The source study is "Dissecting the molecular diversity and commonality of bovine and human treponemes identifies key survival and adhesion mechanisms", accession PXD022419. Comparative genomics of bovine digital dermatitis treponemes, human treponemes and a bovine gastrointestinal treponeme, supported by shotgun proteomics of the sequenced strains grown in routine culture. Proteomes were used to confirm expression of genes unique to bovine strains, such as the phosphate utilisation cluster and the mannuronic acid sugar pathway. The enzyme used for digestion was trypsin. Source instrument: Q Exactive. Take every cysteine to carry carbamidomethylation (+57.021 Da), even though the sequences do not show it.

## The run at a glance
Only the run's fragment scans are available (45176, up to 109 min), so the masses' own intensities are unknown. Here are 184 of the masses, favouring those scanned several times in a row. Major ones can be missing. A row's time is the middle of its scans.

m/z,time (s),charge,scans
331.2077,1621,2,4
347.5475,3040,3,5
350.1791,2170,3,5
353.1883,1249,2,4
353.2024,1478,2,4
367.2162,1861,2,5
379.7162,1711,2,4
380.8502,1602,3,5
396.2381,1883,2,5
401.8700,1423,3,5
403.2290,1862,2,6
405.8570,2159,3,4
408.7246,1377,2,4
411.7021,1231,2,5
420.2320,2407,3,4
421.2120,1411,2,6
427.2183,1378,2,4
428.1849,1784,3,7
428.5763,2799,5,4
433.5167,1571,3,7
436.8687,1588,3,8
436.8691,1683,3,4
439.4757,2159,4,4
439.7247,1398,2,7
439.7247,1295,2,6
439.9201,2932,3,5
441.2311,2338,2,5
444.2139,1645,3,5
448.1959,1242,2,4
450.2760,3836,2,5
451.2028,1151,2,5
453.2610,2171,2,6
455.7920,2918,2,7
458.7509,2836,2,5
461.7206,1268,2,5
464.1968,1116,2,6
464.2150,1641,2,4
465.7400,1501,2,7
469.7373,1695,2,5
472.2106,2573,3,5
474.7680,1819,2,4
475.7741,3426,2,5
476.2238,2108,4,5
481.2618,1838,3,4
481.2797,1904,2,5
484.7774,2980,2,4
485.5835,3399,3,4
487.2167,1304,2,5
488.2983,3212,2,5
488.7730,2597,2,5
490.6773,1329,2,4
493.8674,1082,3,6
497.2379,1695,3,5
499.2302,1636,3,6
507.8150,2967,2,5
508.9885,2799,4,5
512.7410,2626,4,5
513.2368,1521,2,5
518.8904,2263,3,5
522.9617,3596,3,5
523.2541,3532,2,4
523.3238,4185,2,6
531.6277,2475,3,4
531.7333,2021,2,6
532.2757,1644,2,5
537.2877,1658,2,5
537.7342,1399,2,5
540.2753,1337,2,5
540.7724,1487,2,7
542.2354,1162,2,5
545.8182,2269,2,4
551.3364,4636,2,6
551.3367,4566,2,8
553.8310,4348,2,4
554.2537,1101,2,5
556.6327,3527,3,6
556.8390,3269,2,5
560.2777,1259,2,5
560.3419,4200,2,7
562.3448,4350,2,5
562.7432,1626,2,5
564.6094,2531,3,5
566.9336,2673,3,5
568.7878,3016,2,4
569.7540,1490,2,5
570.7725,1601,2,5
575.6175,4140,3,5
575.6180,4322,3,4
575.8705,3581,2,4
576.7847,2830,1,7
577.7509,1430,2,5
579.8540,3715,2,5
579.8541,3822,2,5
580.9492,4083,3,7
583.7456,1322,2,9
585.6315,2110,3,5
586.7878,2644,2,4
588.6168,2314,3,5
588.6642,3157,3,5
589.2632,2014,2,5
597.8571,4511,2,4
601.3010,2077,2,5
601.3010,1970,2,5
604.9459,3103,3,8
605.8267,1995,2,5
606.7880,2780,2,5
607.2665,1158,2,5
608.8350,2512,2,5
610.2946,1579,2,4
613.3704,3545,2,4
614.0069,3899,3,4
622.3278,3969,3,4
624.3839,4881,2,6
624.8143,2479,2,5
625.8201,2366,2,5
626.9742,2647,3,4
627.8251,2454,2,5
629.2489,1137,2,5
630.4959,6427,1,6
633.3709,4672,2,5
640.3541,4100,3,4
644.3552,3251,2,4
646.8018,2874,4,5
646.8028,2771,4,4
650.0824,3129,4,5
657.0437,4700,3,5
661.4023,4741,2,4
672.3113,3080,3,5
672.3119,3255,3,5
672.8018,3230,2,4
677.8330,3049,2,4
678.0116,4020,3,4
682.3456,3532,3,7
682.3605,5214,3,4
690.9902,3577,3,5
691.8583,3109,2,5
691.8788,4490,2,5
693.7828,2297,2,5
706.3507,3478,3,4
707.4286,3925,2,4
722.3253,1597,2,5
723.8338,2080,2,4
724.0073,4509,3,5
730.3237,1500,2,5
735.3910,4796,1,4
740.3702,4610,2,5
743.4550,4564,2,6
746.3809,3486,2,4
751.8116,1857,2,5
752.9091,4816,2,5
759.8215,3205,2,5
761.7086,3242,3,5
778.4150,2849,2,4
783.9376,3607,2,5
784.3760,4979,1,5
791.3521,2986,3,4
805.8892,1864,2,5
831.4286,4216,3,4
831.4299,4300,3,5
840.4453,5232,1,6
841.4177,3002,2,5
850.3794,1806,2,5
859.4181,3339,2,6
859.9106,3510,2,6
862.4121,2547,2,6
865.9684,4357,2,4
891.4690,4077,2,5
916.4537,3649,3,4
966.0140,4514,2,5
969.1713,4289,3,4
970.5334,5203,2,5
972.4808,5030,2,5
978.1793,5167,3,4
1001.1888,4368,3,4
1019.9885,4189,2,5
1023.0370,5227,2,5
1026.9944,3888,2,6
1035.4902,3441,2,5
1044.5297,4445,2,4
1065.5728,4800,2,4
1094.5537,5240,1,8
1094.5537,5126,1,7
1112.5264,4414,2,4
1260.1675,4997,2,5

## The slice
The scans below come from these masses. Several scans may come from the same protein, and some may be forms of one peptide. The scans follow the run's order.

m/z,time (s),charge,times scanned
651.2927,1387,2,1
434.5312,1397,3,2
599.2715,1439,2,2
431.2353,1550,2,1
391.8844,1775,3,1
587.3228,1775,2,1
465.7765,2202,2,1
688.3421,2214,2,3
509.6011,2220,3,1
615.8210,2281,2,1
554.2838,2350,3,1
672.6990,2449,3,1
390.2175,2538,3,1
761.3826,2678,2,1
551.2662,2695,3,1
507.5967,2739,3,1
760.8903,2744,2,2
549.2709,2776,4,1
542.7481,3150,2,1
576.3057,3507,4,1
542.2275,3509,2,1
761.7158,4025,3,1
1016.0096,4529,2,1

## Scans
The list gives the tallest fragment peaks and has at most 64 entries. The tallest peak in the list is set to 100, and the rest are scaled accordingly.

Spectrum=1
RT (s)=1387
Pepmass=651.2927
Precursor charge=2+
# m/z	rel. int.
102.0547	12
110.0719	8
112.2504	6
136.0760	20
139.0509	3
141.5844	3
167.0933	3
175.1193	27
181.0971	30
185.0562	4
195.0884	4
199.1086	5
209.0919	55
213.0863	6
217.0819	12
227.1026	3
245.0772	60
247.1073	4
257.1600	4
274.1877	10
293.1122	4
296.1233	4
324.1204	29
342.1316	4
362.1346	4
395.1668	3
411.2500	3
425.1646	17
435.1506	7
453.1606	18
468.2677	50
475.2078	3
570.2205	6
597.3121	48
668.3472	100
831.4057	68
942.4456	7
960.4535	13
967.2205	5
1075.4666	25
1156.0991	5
Ions assigned:
102.05 → a1+
110.07 → imm. H
136.08 → imm. Y
167.09 → GH-CO internal
175.12 → y1+
195.09 → GH internal
199.11 → a2+
209.09 → b2-H2O+
213.09 → PD internal
217.08 → DE-CO internal
227.10 → b2+
245.08 → DE internal
257.16 → y2-NH3+
274.19 → y2+
293.11 → EY internal
324.12 → b3-H2O+
342.13 → b3+
395.17 → AEGH internal
411.25 → y3+
453.16 → b4-H2O+
468.27 → y4+
597.31 → y5+
668.35 → y6+
831.41 → y7+
942.45 → y8-H2O+
960.45 → y8+
First choice: EPDEYAEGHVR (99%)

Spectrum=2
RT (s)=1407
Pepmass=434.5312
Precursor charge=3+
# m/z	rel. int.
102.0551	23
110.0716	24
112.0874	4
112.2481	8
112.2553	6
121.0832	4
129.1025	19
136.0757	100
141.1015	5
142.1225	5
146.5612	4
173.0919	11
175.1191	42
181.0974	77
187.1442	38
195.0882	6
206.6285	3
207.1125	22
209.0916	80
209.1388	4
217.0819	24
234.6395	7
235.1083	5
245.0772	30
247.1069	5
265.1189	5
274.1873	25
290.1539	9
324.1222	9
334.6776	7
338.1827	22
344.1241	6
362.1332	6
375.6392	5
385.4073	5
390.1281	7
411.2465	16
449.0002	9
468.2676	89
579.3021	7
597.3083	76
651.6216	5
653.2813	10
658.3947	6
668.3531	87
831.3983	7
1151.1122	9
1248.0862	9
The same neutral mass as scan 1, at another charge and at about the same time. Shared peaks include scan 1's y1+, y2+, y3+, y4+, y5+ and y6+.
Ions assigned:
102.06 → a1+
110.07 → imm. H
112.09 → imm. R-NH3
136.08 → imm. Y
175.12 → y1+
195.09 → GH internal
207.11 → YA-CO internal
209.09 → b2-H2O+
217.08 → DE-CO internal
234.64 → y4++
235.11 → YA internal
245.08 → DE internal
274.19 → y2+
290.15 → y5-H2O++
324.12 → b3-H2O+
334.68 → y6++
411.25 → y3+
468.27 → y4+
579.30 → y5-H2O+
597.31 → y5+
668.35 → y6+
First choice: EPDEYAEGHVR (99%)

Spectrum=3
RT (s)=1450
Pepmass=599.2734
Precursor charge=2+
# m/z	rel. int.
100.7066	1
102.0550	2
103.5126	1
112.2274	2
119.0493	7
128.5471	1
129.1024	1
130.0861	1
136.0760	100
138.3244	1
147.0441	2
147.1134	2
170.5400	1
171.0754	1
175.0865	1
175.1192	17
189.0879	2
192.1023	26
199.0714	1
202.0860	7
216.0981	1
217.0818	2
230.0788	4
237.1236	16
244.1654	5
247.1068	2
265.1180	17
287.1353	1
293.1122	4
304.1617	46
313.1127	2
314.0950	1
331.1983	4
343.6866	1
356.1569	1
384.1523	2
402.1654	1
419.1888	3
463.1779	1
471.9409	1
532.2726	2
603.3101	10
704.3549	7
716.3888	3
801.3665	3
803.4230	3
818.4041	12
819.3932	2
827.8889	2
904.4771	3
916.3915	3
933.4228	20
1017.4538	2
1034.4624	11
Ions assigned:
102.06 → imm. E
136.08 → imm. Y
175.12 → y1+
189.09 → TD-CO internal
199.07 → TD-H2O internal
216.10 → NT internal
217.08 → TD internal
230.08 → DN internal
237.12 → a2+
247.11 → b2-H2O+
265.12 → b2+
287.14 → y2-NH3+
304.16 → y2+
402.17 → y3-NH3+
419.19 → y3+
532.27 → y4+
603.31 → y5+
704.35 → y6+
801.37 → y7-NH3+
818.40 → y7+
933.42 → y8+
1017.45 → y9-NH3+
First choice: YTDNTALDER (99%)
Another precursor seems to contribute: YETSGGASLSPK, 2+, precursor 598.80. Ions: y1+ 147.11, y2+ 244.17, b2+ 293.11, y3+ 331.20, y8+ 716.39, y9+ 803.42, y10+ 904.48

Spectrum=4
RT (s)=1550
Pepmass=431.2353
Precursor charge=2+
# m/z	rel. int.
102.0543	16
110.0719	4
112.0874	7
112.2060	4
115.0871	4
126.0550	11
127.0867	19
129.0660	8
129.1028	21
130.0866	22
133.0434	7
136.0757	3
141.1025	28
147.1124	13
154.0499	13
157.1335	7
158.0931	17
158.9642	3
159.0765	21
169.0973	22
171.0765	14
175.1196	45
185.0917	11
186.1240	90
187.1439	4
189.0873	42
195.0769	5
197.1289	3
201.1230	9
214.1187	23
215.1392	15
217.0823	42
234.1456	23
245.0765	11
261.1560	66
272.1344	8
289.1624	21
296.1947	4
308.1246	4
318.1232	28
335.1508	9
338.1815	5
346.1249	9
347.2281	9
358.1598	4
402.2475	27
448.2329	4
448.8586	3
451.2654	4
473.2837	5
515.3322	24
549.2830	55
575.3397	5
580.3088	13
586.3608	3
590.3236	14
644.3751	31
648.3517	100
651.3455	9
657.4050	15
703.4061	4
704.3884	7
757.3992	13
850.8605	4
Ions assigned:
112.09 → imm. R-NH3
133.04 → imm. C(cam)
158.09 → y1-NH3+
175.12 → y1+
186.12 → a2+
214.12 → b2+
318.12 → y2-NH3+
335.15 → y2+
448.23 → y3+
549.28 → y4+
648.35 → y5+
First choice: NVVTICR (98%)

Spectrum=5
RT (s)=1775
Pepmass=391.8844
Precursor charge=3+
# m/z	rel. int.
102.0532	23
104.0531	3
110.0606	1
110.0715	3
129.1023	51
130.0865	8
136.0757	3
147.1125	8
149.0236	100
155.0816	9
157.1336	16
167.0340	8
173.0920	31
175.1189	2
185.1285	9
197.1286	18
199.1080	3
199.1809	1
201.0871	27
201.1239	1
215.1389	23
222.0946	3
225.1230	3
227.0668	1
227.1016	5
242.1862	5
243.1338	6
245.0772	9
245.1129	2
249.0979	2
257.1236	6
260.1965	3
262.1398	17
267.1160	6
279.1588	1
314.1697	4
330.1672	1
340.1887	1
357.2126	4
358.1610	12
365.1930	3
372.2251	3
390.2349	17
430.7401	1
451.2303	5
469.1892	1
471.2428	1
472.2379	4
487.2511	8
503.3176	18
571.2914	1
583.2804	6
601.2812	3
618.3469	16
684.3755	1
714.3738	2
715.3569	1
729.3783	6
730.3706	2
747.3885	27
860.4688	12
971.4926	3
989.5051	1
Ions assigned:
129.10 → y1-H2O+
130.09 → y1-NH3+
147.11 → y1+
157.13 → a2+
185.13 → b2+
245.11 → y2-NH3+
262.14 → y2+
314.17 → b3+
357.21 → DLK internal
358.16 → IED internal
365.19 → y6-H2O++
372.23 → y3-H2O+
390.23 → y3+
430.74 → y7++
471.24 → IEDL internal
472.24 → DLKD internal
503.32 → y4+
618.35 → y5+
729.38 → y6-H2O+
730.37 → y6-NH3+
747.39 → y6+
860.47 → y7+
989.51 → y8+
First choice: IAEIEDLKDK (99%)

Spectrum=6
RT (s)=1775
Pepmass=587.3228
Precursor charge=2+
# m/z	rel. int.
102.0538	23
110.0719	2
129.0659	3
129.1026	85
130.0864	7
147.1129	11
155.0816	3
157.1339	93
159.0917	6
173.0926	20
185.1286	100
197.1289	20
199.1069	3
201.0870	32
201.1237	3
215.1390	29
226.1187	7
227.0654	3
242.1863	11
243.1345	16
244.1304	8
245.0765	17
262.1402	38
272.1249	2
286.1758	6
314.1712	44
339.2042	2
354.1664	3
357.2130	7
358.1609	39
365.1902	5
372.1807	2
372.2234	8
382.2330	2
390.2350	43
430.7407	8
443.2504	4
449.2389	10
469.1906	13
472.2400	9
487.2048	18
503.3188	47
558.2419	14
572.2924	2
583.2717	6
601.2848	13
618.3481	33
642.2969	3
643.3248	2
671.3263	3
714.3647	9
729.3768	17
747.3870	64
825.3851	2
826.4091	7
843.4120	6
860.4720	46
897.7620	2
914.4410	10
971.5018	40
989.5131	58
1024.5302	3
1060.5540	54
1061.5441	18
Same neutral mass as scan 5, at another charge and at about the same time. The peaks in common include scan 5's y2+, y3+, y4+, y5+, y6+, y7+, y7++ and y8+.
Ions assigned:
102.05 → imm. E
129.10 → y1-H2O+
130.09 → y1-NH3+
147.11 → y1+
157.13 → a2+
173.09 → AE-CO internal
185.13 → b2+
201.09 → AE internal
215.14 → EI-CO internal
227.07 → ED-H2O internal
242.19 → LK internal
243.13 → EI internal
244.13 → y2-H2O+
245.08 → ED internal
262.14 → y2+
286.18 → a3+
314.17 → b3+
357.21 → DLK internal
358.16 → IED internal
365.19 → y6-H2O++
372.22 → y3-H2O+
390.24 → y3+
430.74 → y7++
472.24 → DLKD internal
487.20 → EIED internal
503.32 → y4+
618.35 → y5+
671.33 → b6+
729.38 → y6-H2O+
747.39 → y6+
860.47 → y7+
971.50 → y8-H2O+
989.51 → y8+
1060.55 → y9+
First choice: IAEIEDLKDK (99%)

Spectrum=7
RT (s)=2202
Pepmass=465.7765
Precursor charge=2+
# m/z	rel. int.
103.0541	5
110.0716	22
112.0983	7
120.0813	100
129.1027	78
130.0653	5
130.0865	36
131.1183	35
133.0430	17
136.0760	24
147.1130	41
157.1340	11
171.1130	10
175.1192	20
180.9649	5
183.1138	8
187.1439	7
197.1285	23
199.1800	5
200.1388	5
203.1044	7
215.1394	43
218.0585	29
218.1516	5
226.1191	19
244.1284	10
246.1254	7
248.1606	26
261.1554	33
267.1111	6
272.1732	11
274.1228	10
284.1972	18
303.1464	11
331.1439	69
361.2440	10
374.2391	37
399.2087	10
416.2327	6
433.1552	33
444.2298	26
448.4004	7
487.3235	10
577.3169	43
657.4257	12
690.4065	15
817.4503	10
Ions assigned:
129.10 → y1-H2O+
130.09 → y1-NH3+
133.04 → imm. C(cam)
147.11 → y1+
244.13 → y2-NH3+
246.13 → a2+
261.16 → y2+
274.12 → b2+
284.20 → GII internal
303.15 → a3+
331.14 → b3+
374.24 → y3+
416.23 → a4+
444.23 → b4+
487.32 → y4+
657.43 → y6+
817.45 → y7+
First choice: ICGIILNK (99%)

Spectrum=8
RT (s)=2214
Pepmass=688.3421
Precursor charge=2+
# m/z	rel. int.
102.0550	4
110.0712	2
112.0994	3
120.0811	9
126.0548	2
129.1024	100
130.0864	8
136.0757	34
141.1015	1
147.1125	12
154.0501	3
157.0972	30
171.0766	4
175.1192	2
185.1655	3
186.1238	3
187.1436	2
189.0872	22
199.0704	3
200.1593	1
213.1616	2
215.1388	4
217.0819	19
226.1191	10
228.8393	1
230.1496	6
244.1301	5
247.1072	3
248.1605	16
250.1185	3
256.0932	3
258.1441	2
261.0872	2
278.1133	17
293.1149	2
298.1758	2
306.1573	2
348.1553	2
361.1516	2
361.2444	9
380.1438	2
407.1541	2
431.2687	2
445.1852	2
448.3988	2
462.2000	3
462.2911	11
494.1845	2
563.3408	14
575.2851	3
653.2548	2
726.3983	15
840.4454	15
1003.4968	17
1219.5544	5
Ions assigned:
102.06 → imm. E
129.10 → a2+
130.09 → y1-NH3+
136.08 → imm. Y
147.11 → y1+
157.10 → b2+
187.14 → TL-CO internal
189.09 → SE-CO internal
199.07 → SE-H2O internal
215.14 → TL internal
217.08 → SE internal
226.12 → b3-H2O+
230.15 → y2-H2O+
244.13 → b3+
248.16 → y2+
250.12 → YN-CO internal
278.11 → YN internal
293.11 → EY internal
361.24 → y3+
380.14 → SEY internal
407.15 → EYN internal
462.29 → y4+
494.18 → SEYN internal
563.34 → y5+
726.40 → y6+
840.45 → y7+
First choice: GVSEYNYTTLTK (99%)

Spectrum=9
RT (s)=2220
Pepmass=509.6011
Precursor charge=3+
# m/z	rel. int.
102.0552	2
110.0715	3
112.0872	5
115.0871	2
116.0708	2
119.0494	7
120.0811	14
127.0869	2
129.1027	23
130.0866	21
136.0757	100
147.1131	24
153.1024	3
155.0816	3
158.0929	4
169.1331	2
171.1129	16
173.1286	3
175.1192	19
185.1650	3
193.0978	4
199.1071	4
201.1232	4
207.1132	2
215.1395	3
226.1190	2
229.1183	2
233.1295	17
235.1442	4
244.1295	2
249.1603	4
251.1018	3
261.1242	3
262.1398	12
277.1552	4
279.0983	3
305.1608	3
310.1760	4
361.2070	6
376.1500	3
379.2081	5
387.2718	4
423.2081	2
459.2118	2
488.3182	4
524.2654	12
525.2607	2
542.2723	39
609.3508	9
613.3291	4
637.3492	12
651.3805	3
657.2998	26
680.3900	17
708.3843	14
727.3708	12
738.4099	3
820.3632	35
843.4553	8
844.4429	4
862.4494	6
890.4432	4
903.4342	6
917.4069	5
Ions assigned:
102.06 → imm. E
112.09 → imm. R-NH3
129.10 → y1-H2O+
130.09 → y1-NH3+
136.08 → imm. Y
147.11 → y1+
185.17 → a2+
244.13 → y2-H2O+
262.14 → y2+
310.18 → y5-H2O++
361.21 → y3+
524.27 → y4+
613.33 → b5+
637.35 → y5+
727.37 → b6+
890.44 → b7+
First choice: VLRDENYLYVDK (99%)

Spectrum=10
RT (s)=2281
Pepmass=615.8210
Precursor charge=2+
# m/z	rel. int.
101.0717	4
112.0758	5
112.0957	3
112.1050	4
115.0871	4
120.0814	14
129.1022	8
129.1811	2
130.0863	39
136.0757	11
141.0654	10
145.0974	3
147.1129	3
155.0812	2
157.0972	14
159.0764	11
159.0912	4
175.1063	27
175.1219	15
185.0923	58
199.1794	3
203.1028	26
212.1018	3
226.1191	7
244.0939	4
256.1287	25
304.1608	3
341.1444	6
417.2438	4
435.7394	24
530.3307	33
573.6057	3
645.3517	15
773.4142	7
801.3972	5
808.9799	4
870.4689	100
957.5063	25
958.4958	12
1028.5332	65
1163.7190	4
Ions assigned:
101.07 → imm. Q
141.07 → AS-H2O internal
159.08 → AS internal
175.11 → a2+
175.12 → y1+
185.09 → b2-H2O+
203.10 → b2+
226.12 → PQ internal
244.09 → QD internal
256.13 → b3-H2O+
304.16 → y2+
341.14 → PQD internal
417.24 → y3+
435.74 → y7++
530.33 → y4+
645.35 → y5+
773.41 → y6+
870.47 → y7+
957.51 → y8+
1028.53 → y9+
First choice: TTASPQDLLER (99%)

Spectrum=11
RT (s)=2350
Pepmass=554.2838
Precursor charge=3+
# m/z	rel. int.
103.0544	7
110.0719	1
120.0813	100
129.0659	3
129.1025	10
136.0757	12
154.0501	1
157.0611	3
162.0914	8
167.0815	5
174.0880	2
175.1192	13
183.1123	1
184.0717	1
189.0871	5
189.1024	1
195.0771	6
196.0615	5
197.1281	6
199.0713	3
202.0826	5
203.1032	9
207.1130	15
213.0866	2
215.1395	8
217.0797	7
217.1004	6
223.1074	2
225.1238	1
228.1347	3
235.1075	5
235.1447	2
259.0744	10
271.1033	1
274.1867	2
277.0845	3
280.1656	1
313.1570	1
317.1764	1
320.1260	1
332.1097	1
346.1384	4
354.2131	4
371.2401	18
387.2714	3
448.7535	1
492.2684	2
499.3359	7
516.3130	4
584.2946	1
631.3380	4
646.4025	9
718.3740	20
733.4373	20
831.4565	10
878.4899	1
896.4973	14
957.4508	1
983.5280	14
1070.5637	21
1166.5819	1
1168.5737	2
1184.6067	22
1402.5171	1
Ions assigned:
120.08 → imm. F
136.08 → imm. Y
174.09 → NS-CO internal
175.12 → y1+
184.07 → NS-H2O internal
189.09 → SE-CO internal
197.13 → PV internal
199.07 → SE-H2O internal
202.08 → NS internal
207.11 → a2+
217.08 → SE internal
217.10 → b2-H2O+
228.13 → IN internal
235.11 → b2+
274.19 → y2+
346.14 → b3-H2O+
354.21 → y3-NH3+
371.24 → y3+
448.75 → y7++
492.27 → y8++
499.34 → y4+
584.29 → y10-NH3++
646.40 → y5+
733.44 → y6+
878.49 → y7-H2O+
896.50 → y7+
983.53 → y8+
1070.56 → y9+
1184.61 → y10+
First choice: FSEINSSYSFKPVR (99%)
Another precursor seems to contribute: EM[Oxidation]ISDELVR, 2+, precursor 554.27. Ions: b2+ 277.08, y3+ 387.27, y4+ 516.31, y5+ 631.34, y6+ 718.37, y7+ 831.46

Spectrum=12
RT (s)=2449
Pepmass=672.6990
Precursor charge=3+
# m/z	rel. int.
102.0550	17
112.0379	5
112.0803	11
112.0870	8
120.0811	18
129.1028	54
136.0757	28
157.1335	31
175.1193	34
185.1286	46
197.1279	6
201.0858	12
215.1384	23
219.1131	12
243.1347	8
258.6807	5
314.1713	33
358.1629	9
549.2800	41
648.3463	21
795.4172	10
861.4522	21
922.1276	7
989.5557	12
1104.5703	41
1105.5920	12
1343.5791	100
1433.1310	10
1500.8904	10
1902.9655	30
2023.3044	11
Compared with scan 5, this peptide measures about 842.44 Da heavier. Shared peaks include scan 5's b2+ and b3+. Moved by the same mass: that scan's y1+ to 989.56 (y8+ here), y2+ to 1104.57 (y9+ here).
Ions assigned:
102.06 → imm. E
112.09 → imm. R-NH3
157.13 → a2+
175.12 → y1+
185.13 → b2+
197.13 → TI-H2O internal
201.09 → AE internal
215.14 → TI internal
243.13 → EI internal
314.17 → b3+
358.16 → IED internal
549.28 → y4+
648.35 → y5+
795.42 → y13++
861.45 → y7+
989.56 → y8+
1104.57 → y9+
1902.97 → y16+
First choice: IAEIEDLKDKNVVTICR (99%)

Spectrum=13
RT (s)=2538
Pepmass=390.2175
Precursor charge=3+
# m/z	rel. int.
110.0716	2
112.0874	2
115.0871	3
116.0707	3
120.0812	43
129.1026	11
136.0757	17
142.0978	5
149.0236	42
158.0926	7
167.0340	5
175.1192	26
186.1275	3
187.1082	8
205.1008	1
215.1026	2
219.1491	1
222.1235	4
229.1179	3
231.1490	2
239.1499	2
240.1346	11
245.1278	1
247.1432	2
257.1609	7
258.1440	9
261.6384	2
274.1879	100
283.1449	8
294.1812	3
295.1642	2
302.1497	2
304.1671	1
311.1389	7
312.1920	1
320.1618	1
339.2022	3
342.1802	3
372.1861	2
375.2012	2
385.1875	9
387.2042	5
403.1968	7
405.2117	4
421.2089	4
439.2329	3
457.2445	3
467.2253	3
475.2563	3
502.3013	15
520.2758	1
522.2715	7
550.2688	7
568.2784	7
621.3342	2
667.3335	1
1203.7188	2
Ions assigned:
112.09 → imm. R-NH3
120.08 → imm. F
136.08 → imm. Y
158.09 → y1-NH3+
175.12 → y1+
187.11 → DV-CO internal
215.10 → DV internal
219.15 → FV-CO internal
229.12 → ID internal
240.13 → b2-H2O+
247.14 → FV internal
257.16 → y2-NH3+
258.14 → b2+
274.19 → y2+
283.14 → YF-CO internal
311.14 → YF internal
372.19 → y3-NH3+
403.20 → b3-H2O+
421.21 → b3+
439.23 → KYF internal
475.26 → FVID internal
502.30 → y4+
550.27 → b4-H2O+
568.28 → b4+
First choice: EKYFVIDVR (99%)

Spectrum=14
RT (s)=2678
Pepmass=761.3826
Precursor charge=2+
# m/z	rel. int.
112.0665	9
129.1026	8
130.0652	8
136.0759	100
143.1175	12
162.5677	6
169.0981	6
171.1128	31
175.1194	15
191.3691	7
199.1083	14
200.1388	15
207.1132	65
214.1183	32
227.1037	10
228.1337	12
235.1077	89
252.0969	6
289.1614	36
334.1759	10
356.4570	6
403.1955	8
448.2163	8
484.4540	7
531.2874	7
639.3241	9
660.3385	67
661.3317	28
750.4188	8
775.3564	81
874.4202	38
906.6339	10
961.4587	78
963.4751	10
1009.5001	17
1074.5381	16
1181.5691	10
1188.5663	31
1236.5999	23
Ions assigned:
136.08 → imm. Y
143.12 → AV-CO internal
171.11 → AV internal
175.12 → y1+
200.14 → NI-CO internal
207.11 → a2+
214.12 → VN internal
228.13 → NI internal
235.11 → b2+
289.16 → y2+
334.18 → b3+
448.22 → b4+
531.29 → y4+
660.34 → y5+
775.36 → y6+
874.42 → y7+
961.46 → y8+
1074.54 → y9+
First choice: YAVNISVN[Deamidated]EIENR (99%)

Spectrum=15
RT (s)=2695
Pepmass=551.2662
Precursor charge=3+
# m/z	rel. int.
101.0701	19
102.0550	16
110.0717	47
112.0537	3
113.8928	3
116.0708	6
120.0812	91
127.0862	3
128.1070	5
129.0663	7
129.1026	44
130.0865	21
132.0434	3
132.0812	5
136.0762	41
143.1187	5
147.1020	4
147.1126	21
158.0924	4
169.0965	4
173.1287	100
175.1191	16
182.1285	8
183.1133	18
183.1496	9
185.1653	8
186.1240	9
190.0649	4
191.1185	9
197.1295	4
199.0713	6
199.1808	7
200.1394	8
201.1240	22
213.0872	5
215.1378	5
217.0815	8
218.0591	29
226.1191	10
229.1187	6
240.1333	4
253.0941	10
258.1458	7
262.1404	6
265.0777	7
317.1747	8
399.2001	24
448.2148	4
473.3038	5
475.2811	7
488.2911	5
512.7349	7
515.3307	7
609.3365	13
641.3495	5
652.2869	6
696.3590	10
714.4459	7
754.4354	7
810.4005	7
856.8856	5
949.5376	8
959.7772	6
Ions assigned:
102.06 → imm. E
110.07 → imm. H
120.08 → imm. F
129.10 → y1-H2O+
130.09 → y1-NH3+
136.08 → imm. Y
147.11 → y1+
173.13 → a2+
183.11 → b2-H2O+
190.06 → GC-CO internal
201.12 → b2+
218.06 → GC internal
229.12 → VE internal
240.13 → b3-H2O+
253.09 → HD internal
258.15 → b3+
262.14 → y2+
399.20 → y3+
609.34 → y5+
First choice: SLGCVEYFSPIHDK (99%)

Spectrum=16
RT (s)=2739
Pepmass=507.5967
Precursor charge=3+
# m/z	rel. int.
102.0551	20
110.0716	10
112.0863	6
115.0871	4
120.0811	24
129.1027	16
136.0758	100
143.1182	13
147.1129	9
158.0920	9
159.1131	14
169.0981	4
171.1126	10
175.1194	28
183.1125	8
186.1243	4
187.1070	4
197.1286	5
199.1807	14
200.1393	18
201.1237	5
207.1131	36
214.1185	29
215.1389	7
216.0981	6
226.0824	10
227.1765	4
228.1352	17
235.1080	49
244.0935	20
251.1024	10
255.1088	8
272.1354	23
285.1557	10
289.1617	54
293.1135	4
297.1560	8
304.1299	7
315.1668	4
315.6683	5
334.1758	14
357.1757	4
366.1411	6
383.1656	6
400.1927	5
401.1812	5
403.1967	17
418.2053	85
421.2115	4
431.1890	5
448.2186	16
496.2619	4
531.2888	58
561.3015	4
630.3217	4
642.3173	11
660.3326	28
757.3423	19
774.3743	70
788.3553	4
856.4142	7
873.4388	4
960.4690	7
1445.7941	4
Against scan 14, this peptide measures about 0.98 Da lighter. Recurring here: scan 14's b2+, b3+, b4+, y1+, y2+, y4+ and y5+. Moved by the same mass: that scan's y6+ to 774.37, y7+ to 873.44, y8+ to 960.47.
Ions assigned:
102.06 → imm. E
112.09 → imm. R-NH3
136.08 → imm. Y
143.12 → AV-CO internal
158.09 → y1-NH3+
159.11 → SV-CO internal
169.10 → SV-H2O internal
171.11 → AV internal
175.12 → y1+
183.11 → IS-H2O internal
186.12 → VN-CO internal
187.11 → SV internal
200.14 → NI-CO internal
201.12 → IS internal
207.11 → a2+
214.12 → VN internal
216.10 → NE-CO internal
226.08 → NE-H2O internal
228.14 → NI internal
235.11 → b2+
244.09 → NE internal
272.14 → y2-NH3+
285.16 → AVN internal
289.16 → y2+
297.16 → NIS-H2O internal
315.17 → NIS internal
334.18 → b3+
357.18 → NEI internal
400.19 → y3-H2O+
401.18 → y3-NH3+
418.21 → y3+
431.19 → b4-NH3+
448.22 → b4+
531.29 → y4+
561.30 → b5+
630.32 → b6-H2O+
642.32 → y5-H2O+
660.33 → y5+
757.34 → y6-NH3+
774.37 → y6+
856.41 → y7-NH3+
873.44 → y7+
960.47 → y8+
First choice: YAVNISVNEIENR (99%)

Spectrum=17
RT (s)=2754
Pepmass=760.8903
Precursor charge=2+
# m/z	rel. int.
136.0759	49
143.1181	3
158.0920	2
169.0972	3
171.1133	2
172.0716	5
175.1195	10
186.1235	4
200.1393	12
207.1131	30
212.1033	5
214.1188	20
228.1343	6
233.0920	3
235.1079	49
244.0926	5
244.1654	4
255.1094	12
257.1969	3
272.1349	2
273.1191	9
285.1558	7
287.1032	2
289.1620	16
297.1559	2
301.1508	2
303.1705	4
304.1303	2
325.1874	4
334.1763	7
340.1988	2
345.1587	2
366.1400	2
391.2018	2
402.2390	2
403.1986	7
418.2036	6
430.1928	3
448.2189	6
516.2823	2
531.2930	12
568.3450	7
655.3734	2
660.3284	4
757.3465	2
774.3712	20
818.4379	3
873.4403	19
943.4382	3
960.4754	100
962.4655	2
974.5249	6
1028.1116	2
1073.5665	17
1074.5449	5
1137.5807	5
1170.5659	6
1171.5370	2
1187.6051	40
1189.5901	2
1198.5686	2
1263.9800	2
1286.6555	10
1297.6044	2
Same neutral mass as scan 16, at another charge and at about the same time. Shared peaks include scan 16's y1+, y2+, y3+, y4+, y5+, y6+, y7+ and y8+.
Ions assigned:
136.08 → imm. Y
143.12 → AV-CO internal
158.09 → y1-NH3+
171.11 → AV internal
175.12 → y1+
186.12 → VN-CO internal
200.14 → NI-CO internal
207.11 → a2+
214.12 → VN internal
228.13 → NI internal
235.11 → b2+
244.09 → NE internal
272.13 → y2-NH3+
285.16 → AVN internal
289.16 → y2+
301.15 → SVN internal
334.18 → b3+
418.20 → y3+
430.19 → SVNE internal
448.22 → b4+
531.29 → y4+
660.33 → y5+
757.35 → y6-NH3+
774.37 → y6+
873.44 → y7+
943.44 → y8-NH3+
960.48 → y8+
1073.57 → y9+
1170.57 → y10-NH3+
1187.61 → y10+
1286.66 → y11+
First choice: YAVNISVNEIENR (99%)

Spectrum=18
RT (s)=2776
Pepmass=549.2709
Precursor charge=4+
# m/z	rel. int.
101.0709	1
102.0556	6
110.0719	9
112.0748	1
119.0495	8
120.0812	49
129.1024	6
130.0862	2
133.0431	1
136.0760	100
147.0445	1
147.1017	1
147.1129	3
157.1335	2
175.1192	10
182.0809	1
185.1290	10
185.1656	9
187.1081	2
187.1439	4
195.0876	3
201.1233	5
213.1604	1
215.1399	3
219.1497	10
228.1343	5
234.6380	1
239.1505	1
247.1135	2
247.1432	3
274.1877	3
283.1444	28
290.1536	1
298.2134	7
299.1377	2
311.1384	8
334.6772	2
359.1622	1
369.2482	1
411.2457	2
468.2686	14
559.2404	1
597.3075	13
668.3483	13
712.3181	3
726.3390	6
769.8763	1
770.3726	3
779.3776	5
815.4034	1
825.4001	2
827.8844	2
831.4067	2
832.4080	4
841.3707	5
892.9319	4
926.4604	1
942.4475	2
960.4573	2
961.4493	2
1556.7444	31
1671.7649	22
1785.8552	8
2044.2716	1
Against scan 2, the neutral mass is about 892.48 Da heavier. Recurring here: that scan's y1+, y2+, y3+, y4+, y4++, y5+, y6+ and y6++.
Ions assigned:
102.06 → imm. E
110.07 → imm. H
120.08 → imm. F
136.08 → imm. Y
175.12 → y1+
185.17 → VI-CO internal
195.09 → GH internal
213.16 → VI internal
219.15 → FV-CO internal
234.64 → y4++
247.14 → FV internal
274.19 → y2+
283.14 → a2+
290.15 → y5-H2O++
311.14 → b2+
334.68 → y6++
359.16 → y9+++
411.25 → y3+
468.27 → y4+
597.31 → y5+
668.35 → y6+
769.88 → y13-H2O++
770.37 → y13-NH3++
827.88 → y14-NH3++
831.41 → y7+
892.93 → y15++
960.46 → y8+
1556.74 → y13+
1671.76 → y14+
First choice: YFVIDVREPDEYAEGHVR (99%)

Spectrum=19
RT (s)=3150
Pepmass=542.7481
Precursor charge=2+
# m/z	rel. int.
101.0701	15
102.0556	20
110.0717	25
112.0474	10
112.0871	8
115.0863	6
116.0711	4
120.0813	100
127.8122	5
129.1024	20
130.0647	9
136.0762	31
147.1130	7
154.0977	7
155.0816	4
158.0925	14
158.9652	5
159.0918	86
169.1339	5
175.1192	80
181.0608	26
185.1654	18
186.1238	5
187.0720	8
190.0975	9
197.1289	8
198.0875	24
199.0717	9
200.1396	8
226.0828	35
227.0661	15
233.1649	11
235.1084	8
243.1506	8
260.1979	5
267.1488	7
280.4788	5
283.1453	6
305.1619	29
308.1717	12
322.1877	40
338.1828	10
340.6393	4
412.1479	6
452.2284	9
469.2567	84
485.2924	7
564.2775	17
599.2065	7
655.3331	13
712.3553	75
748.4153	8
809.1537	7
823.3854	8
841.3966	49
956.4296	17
Ions assigned:
101.07 → a1+
102.06 → imm. E
112.09 → imm. R-NH3
120.08 → imm. F
158.09 → y1-NH3+
159.09 → imm. W
175.12 → y1+
187.07 → EG internal
226.08 → b2-H2O+
227.07 → b2-NH3+
305.16 → y2-NH3+
322.19 → y2+
412.15 → b4-H2O+
452.23 → y3-NH3+
469.26 → y3+
599.21 → b5-NH3+
655.33 → y4+
712.36 → y5+
823.39 → y6-H2O+
841.40 → y6+
956.43 → y7+
First choice: QDEGWFFR (99%)

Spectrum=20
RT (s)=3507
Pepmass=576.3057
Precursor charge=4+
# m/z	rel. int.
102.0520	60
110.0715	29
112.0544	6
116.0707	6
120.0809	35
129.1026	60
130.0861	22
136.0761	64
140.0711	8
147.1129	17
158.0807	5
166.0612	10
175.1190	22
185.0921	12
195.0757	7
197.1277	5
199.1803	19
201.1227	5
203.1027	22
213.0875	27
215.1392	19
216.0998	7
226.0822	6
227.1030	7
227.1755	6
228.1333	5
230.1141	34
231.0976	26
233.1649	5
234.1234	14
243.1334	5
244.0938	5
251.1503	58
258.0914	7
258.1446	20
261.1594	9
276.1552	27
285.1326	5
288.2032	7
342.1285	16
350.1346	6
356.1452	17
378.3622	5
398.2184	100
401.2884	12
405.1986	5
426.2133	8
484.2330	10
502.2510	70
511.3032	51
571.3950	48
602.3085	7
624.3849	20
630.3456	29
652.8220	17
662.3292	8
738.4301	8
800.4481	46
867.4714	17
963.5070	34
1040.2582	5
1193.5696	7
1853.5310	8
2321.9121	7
Ions assigned:
110.07 → imm. H
120.08 → imm. F
129.10 → y1-H2O+
130.09 → y1-NH3+
136.08 → imm. Y
147.11 → y1+
199.18 → LL-CO internal
203.10 → y3++
213.09 → ET-H2O internal
215.14 → EI-CO internal
216.10 → NE-CO internal
226.08 → NE-H2O internal
227.10 → PE internal
227.18 → LL internal
228.13 → LN internal
231.10 → ET internal
233.16 → FL-CO internal
243.13 → EI internal
244.09 → NE internal
251.15 → b2+
258.14 → y2-H2O+
261.16 → FL internal
276.16 → y2+
285.13 → HF internal
350.13 → EYG internal
356.15 → PEE internal
398.22 → b3+
405.20 → y3+
502.25 → y4+
511.30 → b4+
624.38 → b5+
630.35 → y5+
652.82 → y11-H2O++
738.43 → b6+
800.45 → y7+
867.47 → b7+
963.51 → y8+
First choice: LHFLLNEIETEYGIKPEEK (99%)

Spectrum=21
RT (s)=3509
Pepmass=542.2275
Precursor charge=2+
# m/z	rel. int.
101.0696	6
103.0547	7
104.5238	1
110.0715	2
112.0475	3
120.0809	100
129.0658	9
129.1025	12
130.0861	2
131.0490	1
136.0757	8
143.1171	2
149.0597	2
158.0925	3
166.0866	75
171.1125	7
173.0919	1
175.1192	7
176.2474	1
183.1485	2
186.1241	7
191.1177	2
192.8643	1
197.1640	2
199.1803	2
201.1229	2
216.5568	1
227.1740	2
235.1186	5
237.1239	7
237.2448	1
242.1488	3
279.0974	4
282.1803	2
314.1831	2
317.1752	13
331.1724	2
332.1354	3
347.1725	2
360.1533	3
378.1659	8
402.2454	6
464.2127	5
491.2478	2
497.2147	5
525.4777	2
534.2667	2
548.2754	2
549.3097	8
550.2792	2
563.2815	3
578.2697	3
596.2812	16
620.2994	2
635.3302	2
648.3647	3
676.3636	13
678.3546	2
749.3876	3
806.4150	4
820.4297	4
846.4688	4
Ions assigned: nothing assigned
First choice: unassigned
A peptide near this m/z would explain some peaks: HPDFVPLAAEFAVGR, 3+, precursor 542.62. Ions: y1+ 175.12, b2+ 235.12, y4+ 402.25, b4+ 497.21, b5+ 596.28, y6+ 678.35, b7+ 806.42, y8+ 820.43

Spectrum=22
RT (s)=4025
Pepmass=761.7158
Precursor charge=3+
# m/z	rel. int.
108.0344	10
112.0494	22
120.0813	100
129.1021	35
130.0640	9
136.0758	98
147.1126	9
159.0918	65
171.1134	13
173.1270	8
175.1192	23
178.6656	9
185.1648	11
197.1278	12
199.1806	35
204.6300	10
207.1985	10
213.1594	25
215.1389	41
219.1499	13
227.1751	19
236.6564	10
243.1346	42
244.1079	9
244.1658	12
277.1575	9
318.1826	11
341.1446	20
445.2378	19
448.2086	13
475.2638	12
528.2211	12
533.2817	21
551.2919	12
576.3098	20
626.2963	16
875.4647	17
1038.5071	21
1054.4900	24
Ions assigned:
136.08 → imm. Y
159.09 → imm. W
175.12 → y1+
215.14 → a2+
243.13 → b2+
341.14 → PGEG internal
475.26 → y4+
576.31 → y5+
626.30 → PGEGWV internal
875.46 → y8+
First choice: LEITYPGEGWVYLGETTAQR (90%)

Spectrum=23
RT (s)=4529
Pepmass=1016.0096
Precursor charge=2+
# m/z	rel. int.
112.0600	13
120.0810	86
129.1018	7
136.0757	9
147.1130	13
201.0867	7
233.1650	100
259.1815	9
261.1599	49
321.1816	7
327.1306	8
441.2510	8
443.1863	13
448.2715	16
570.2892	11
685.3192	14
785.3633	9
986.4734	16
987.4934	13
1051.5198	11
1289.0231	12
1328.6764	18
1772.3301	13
Ions assigned:
120.08 → imm. F
129.10 → y1-H2O+
147.11 → y1+
201.09 → AE internal
233.17 → a2+
261.16 → b2+
441.25 → y3+
570.29 → y4+
685.32 → y5+
986.47 → y8+
1328.68 → y12+
First choice: FIAEGNAASALSTLDEFFK (90%)

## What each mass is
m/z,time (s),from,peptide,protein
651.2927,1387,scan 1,EPDEYAEGHVR,Rhodanese-like protein (S6A497)
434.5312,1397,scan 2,EPDEYAEGHVR,Rhodanese-like protein (S6A497)
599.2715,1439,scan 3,YTDNTALDER,ATPase AAA (S5ZU87)
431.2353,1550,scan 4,NVVTICR,Rhodanese-like protein (S6A497)
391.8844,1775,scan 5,IAEIEDLKDK,Rhodanese-like protein (S6A497)
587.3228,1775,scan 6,IAEIEDLKDK,Rhodanese-like protein (S6A497)
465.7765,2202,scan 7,ICGIILNK,"Cobyrinic acid a,c-diamide synthase (S6A3L0)"
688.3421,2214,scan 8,GVSEYNYTTLTK,Rhodanese-like protein (S6A497)
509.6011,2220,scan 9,VLRDENYLYVDK,ATPase AAA (S5ZU87)
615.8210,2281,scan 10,TTASPQDLLER,Lipoprotein (S6A8M0)
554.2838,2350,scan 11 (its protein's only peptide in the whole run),FSEINSSYSFKPVR,Acid phosphatase/vanadium-dependenthaloperoxidase related protein (S6A4Y4) (rests on one peptide)
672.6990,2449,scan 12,IAEIEDLKDKNVVTICR,Rhodanese-like protein (S6A497)
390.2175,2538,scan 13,EKYFVIDVR,Rhodanese-like protein (S6A497)
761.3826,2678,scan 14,YAVNISVN[Deamidated]EIENR,Rhodanese-like protein (S6A497)
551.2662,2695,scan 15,SLGCVEYFSPIHDK,"Cobyrinic acid a,c-diamide synthase (S6A3L0)"
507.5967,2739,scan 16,YAVNISVNEIENR,Rhodanese-like protein (S6A497)
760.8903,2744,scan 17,YAVNISVNEIENR,Rhodanese-like protein (S6A497)
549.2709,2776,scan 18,YFVIDVREPDEYAEGHVR,Rhodanese-like protein (S6A497)
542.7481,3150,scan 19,QDEGWFFR,Lipoprotein (S6A8M0)
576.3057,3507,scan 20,LHFLLNEIETEYGIKPEEK,ATPase AAA (S5ZU87)
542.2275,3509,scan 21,unlabelled,-
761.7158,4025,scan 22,LEITYPGEGWVYLGETTAQR,Lipoprotein (S6A8M0)
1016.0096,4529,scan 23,FIAEGNAASALSTLDEFFK,Lipoprotein (S6A8M0)

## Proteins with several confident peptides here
- Scans 1, 2, 4, 5, 6, 8, 12, 13, 14, 16, 17 and 18: 8 peptides of Rhodanese-like protein (TPE_1762, S6A497, Treponema pedis). These scans cover residues 17-66 and 91-102 of its 201 residues.
- Scans 3, 9 and 20: 3 peptides of ATPase AAA (TPE_1255, S5ZU87, Treponema pedis). These scans cover residues 16-27 and 100-128 of its 534 residues.
- Scans 7 and 15: 2 peptides of Cobyrinic acid a,c-diamide synthase (TPE_1166, S6A3L0, Treponema pedis). These scans cover residues 140-147 and 259-272 of its 432 residues.
- Scans 10, 19, 22 and 23: 4 peptides of Lipoprotein (TPE_1569, S6A8M0, Treponema pedis). These scans cover residues 248-267, 400-410, 414-432 and 438-445 of its 496 residues.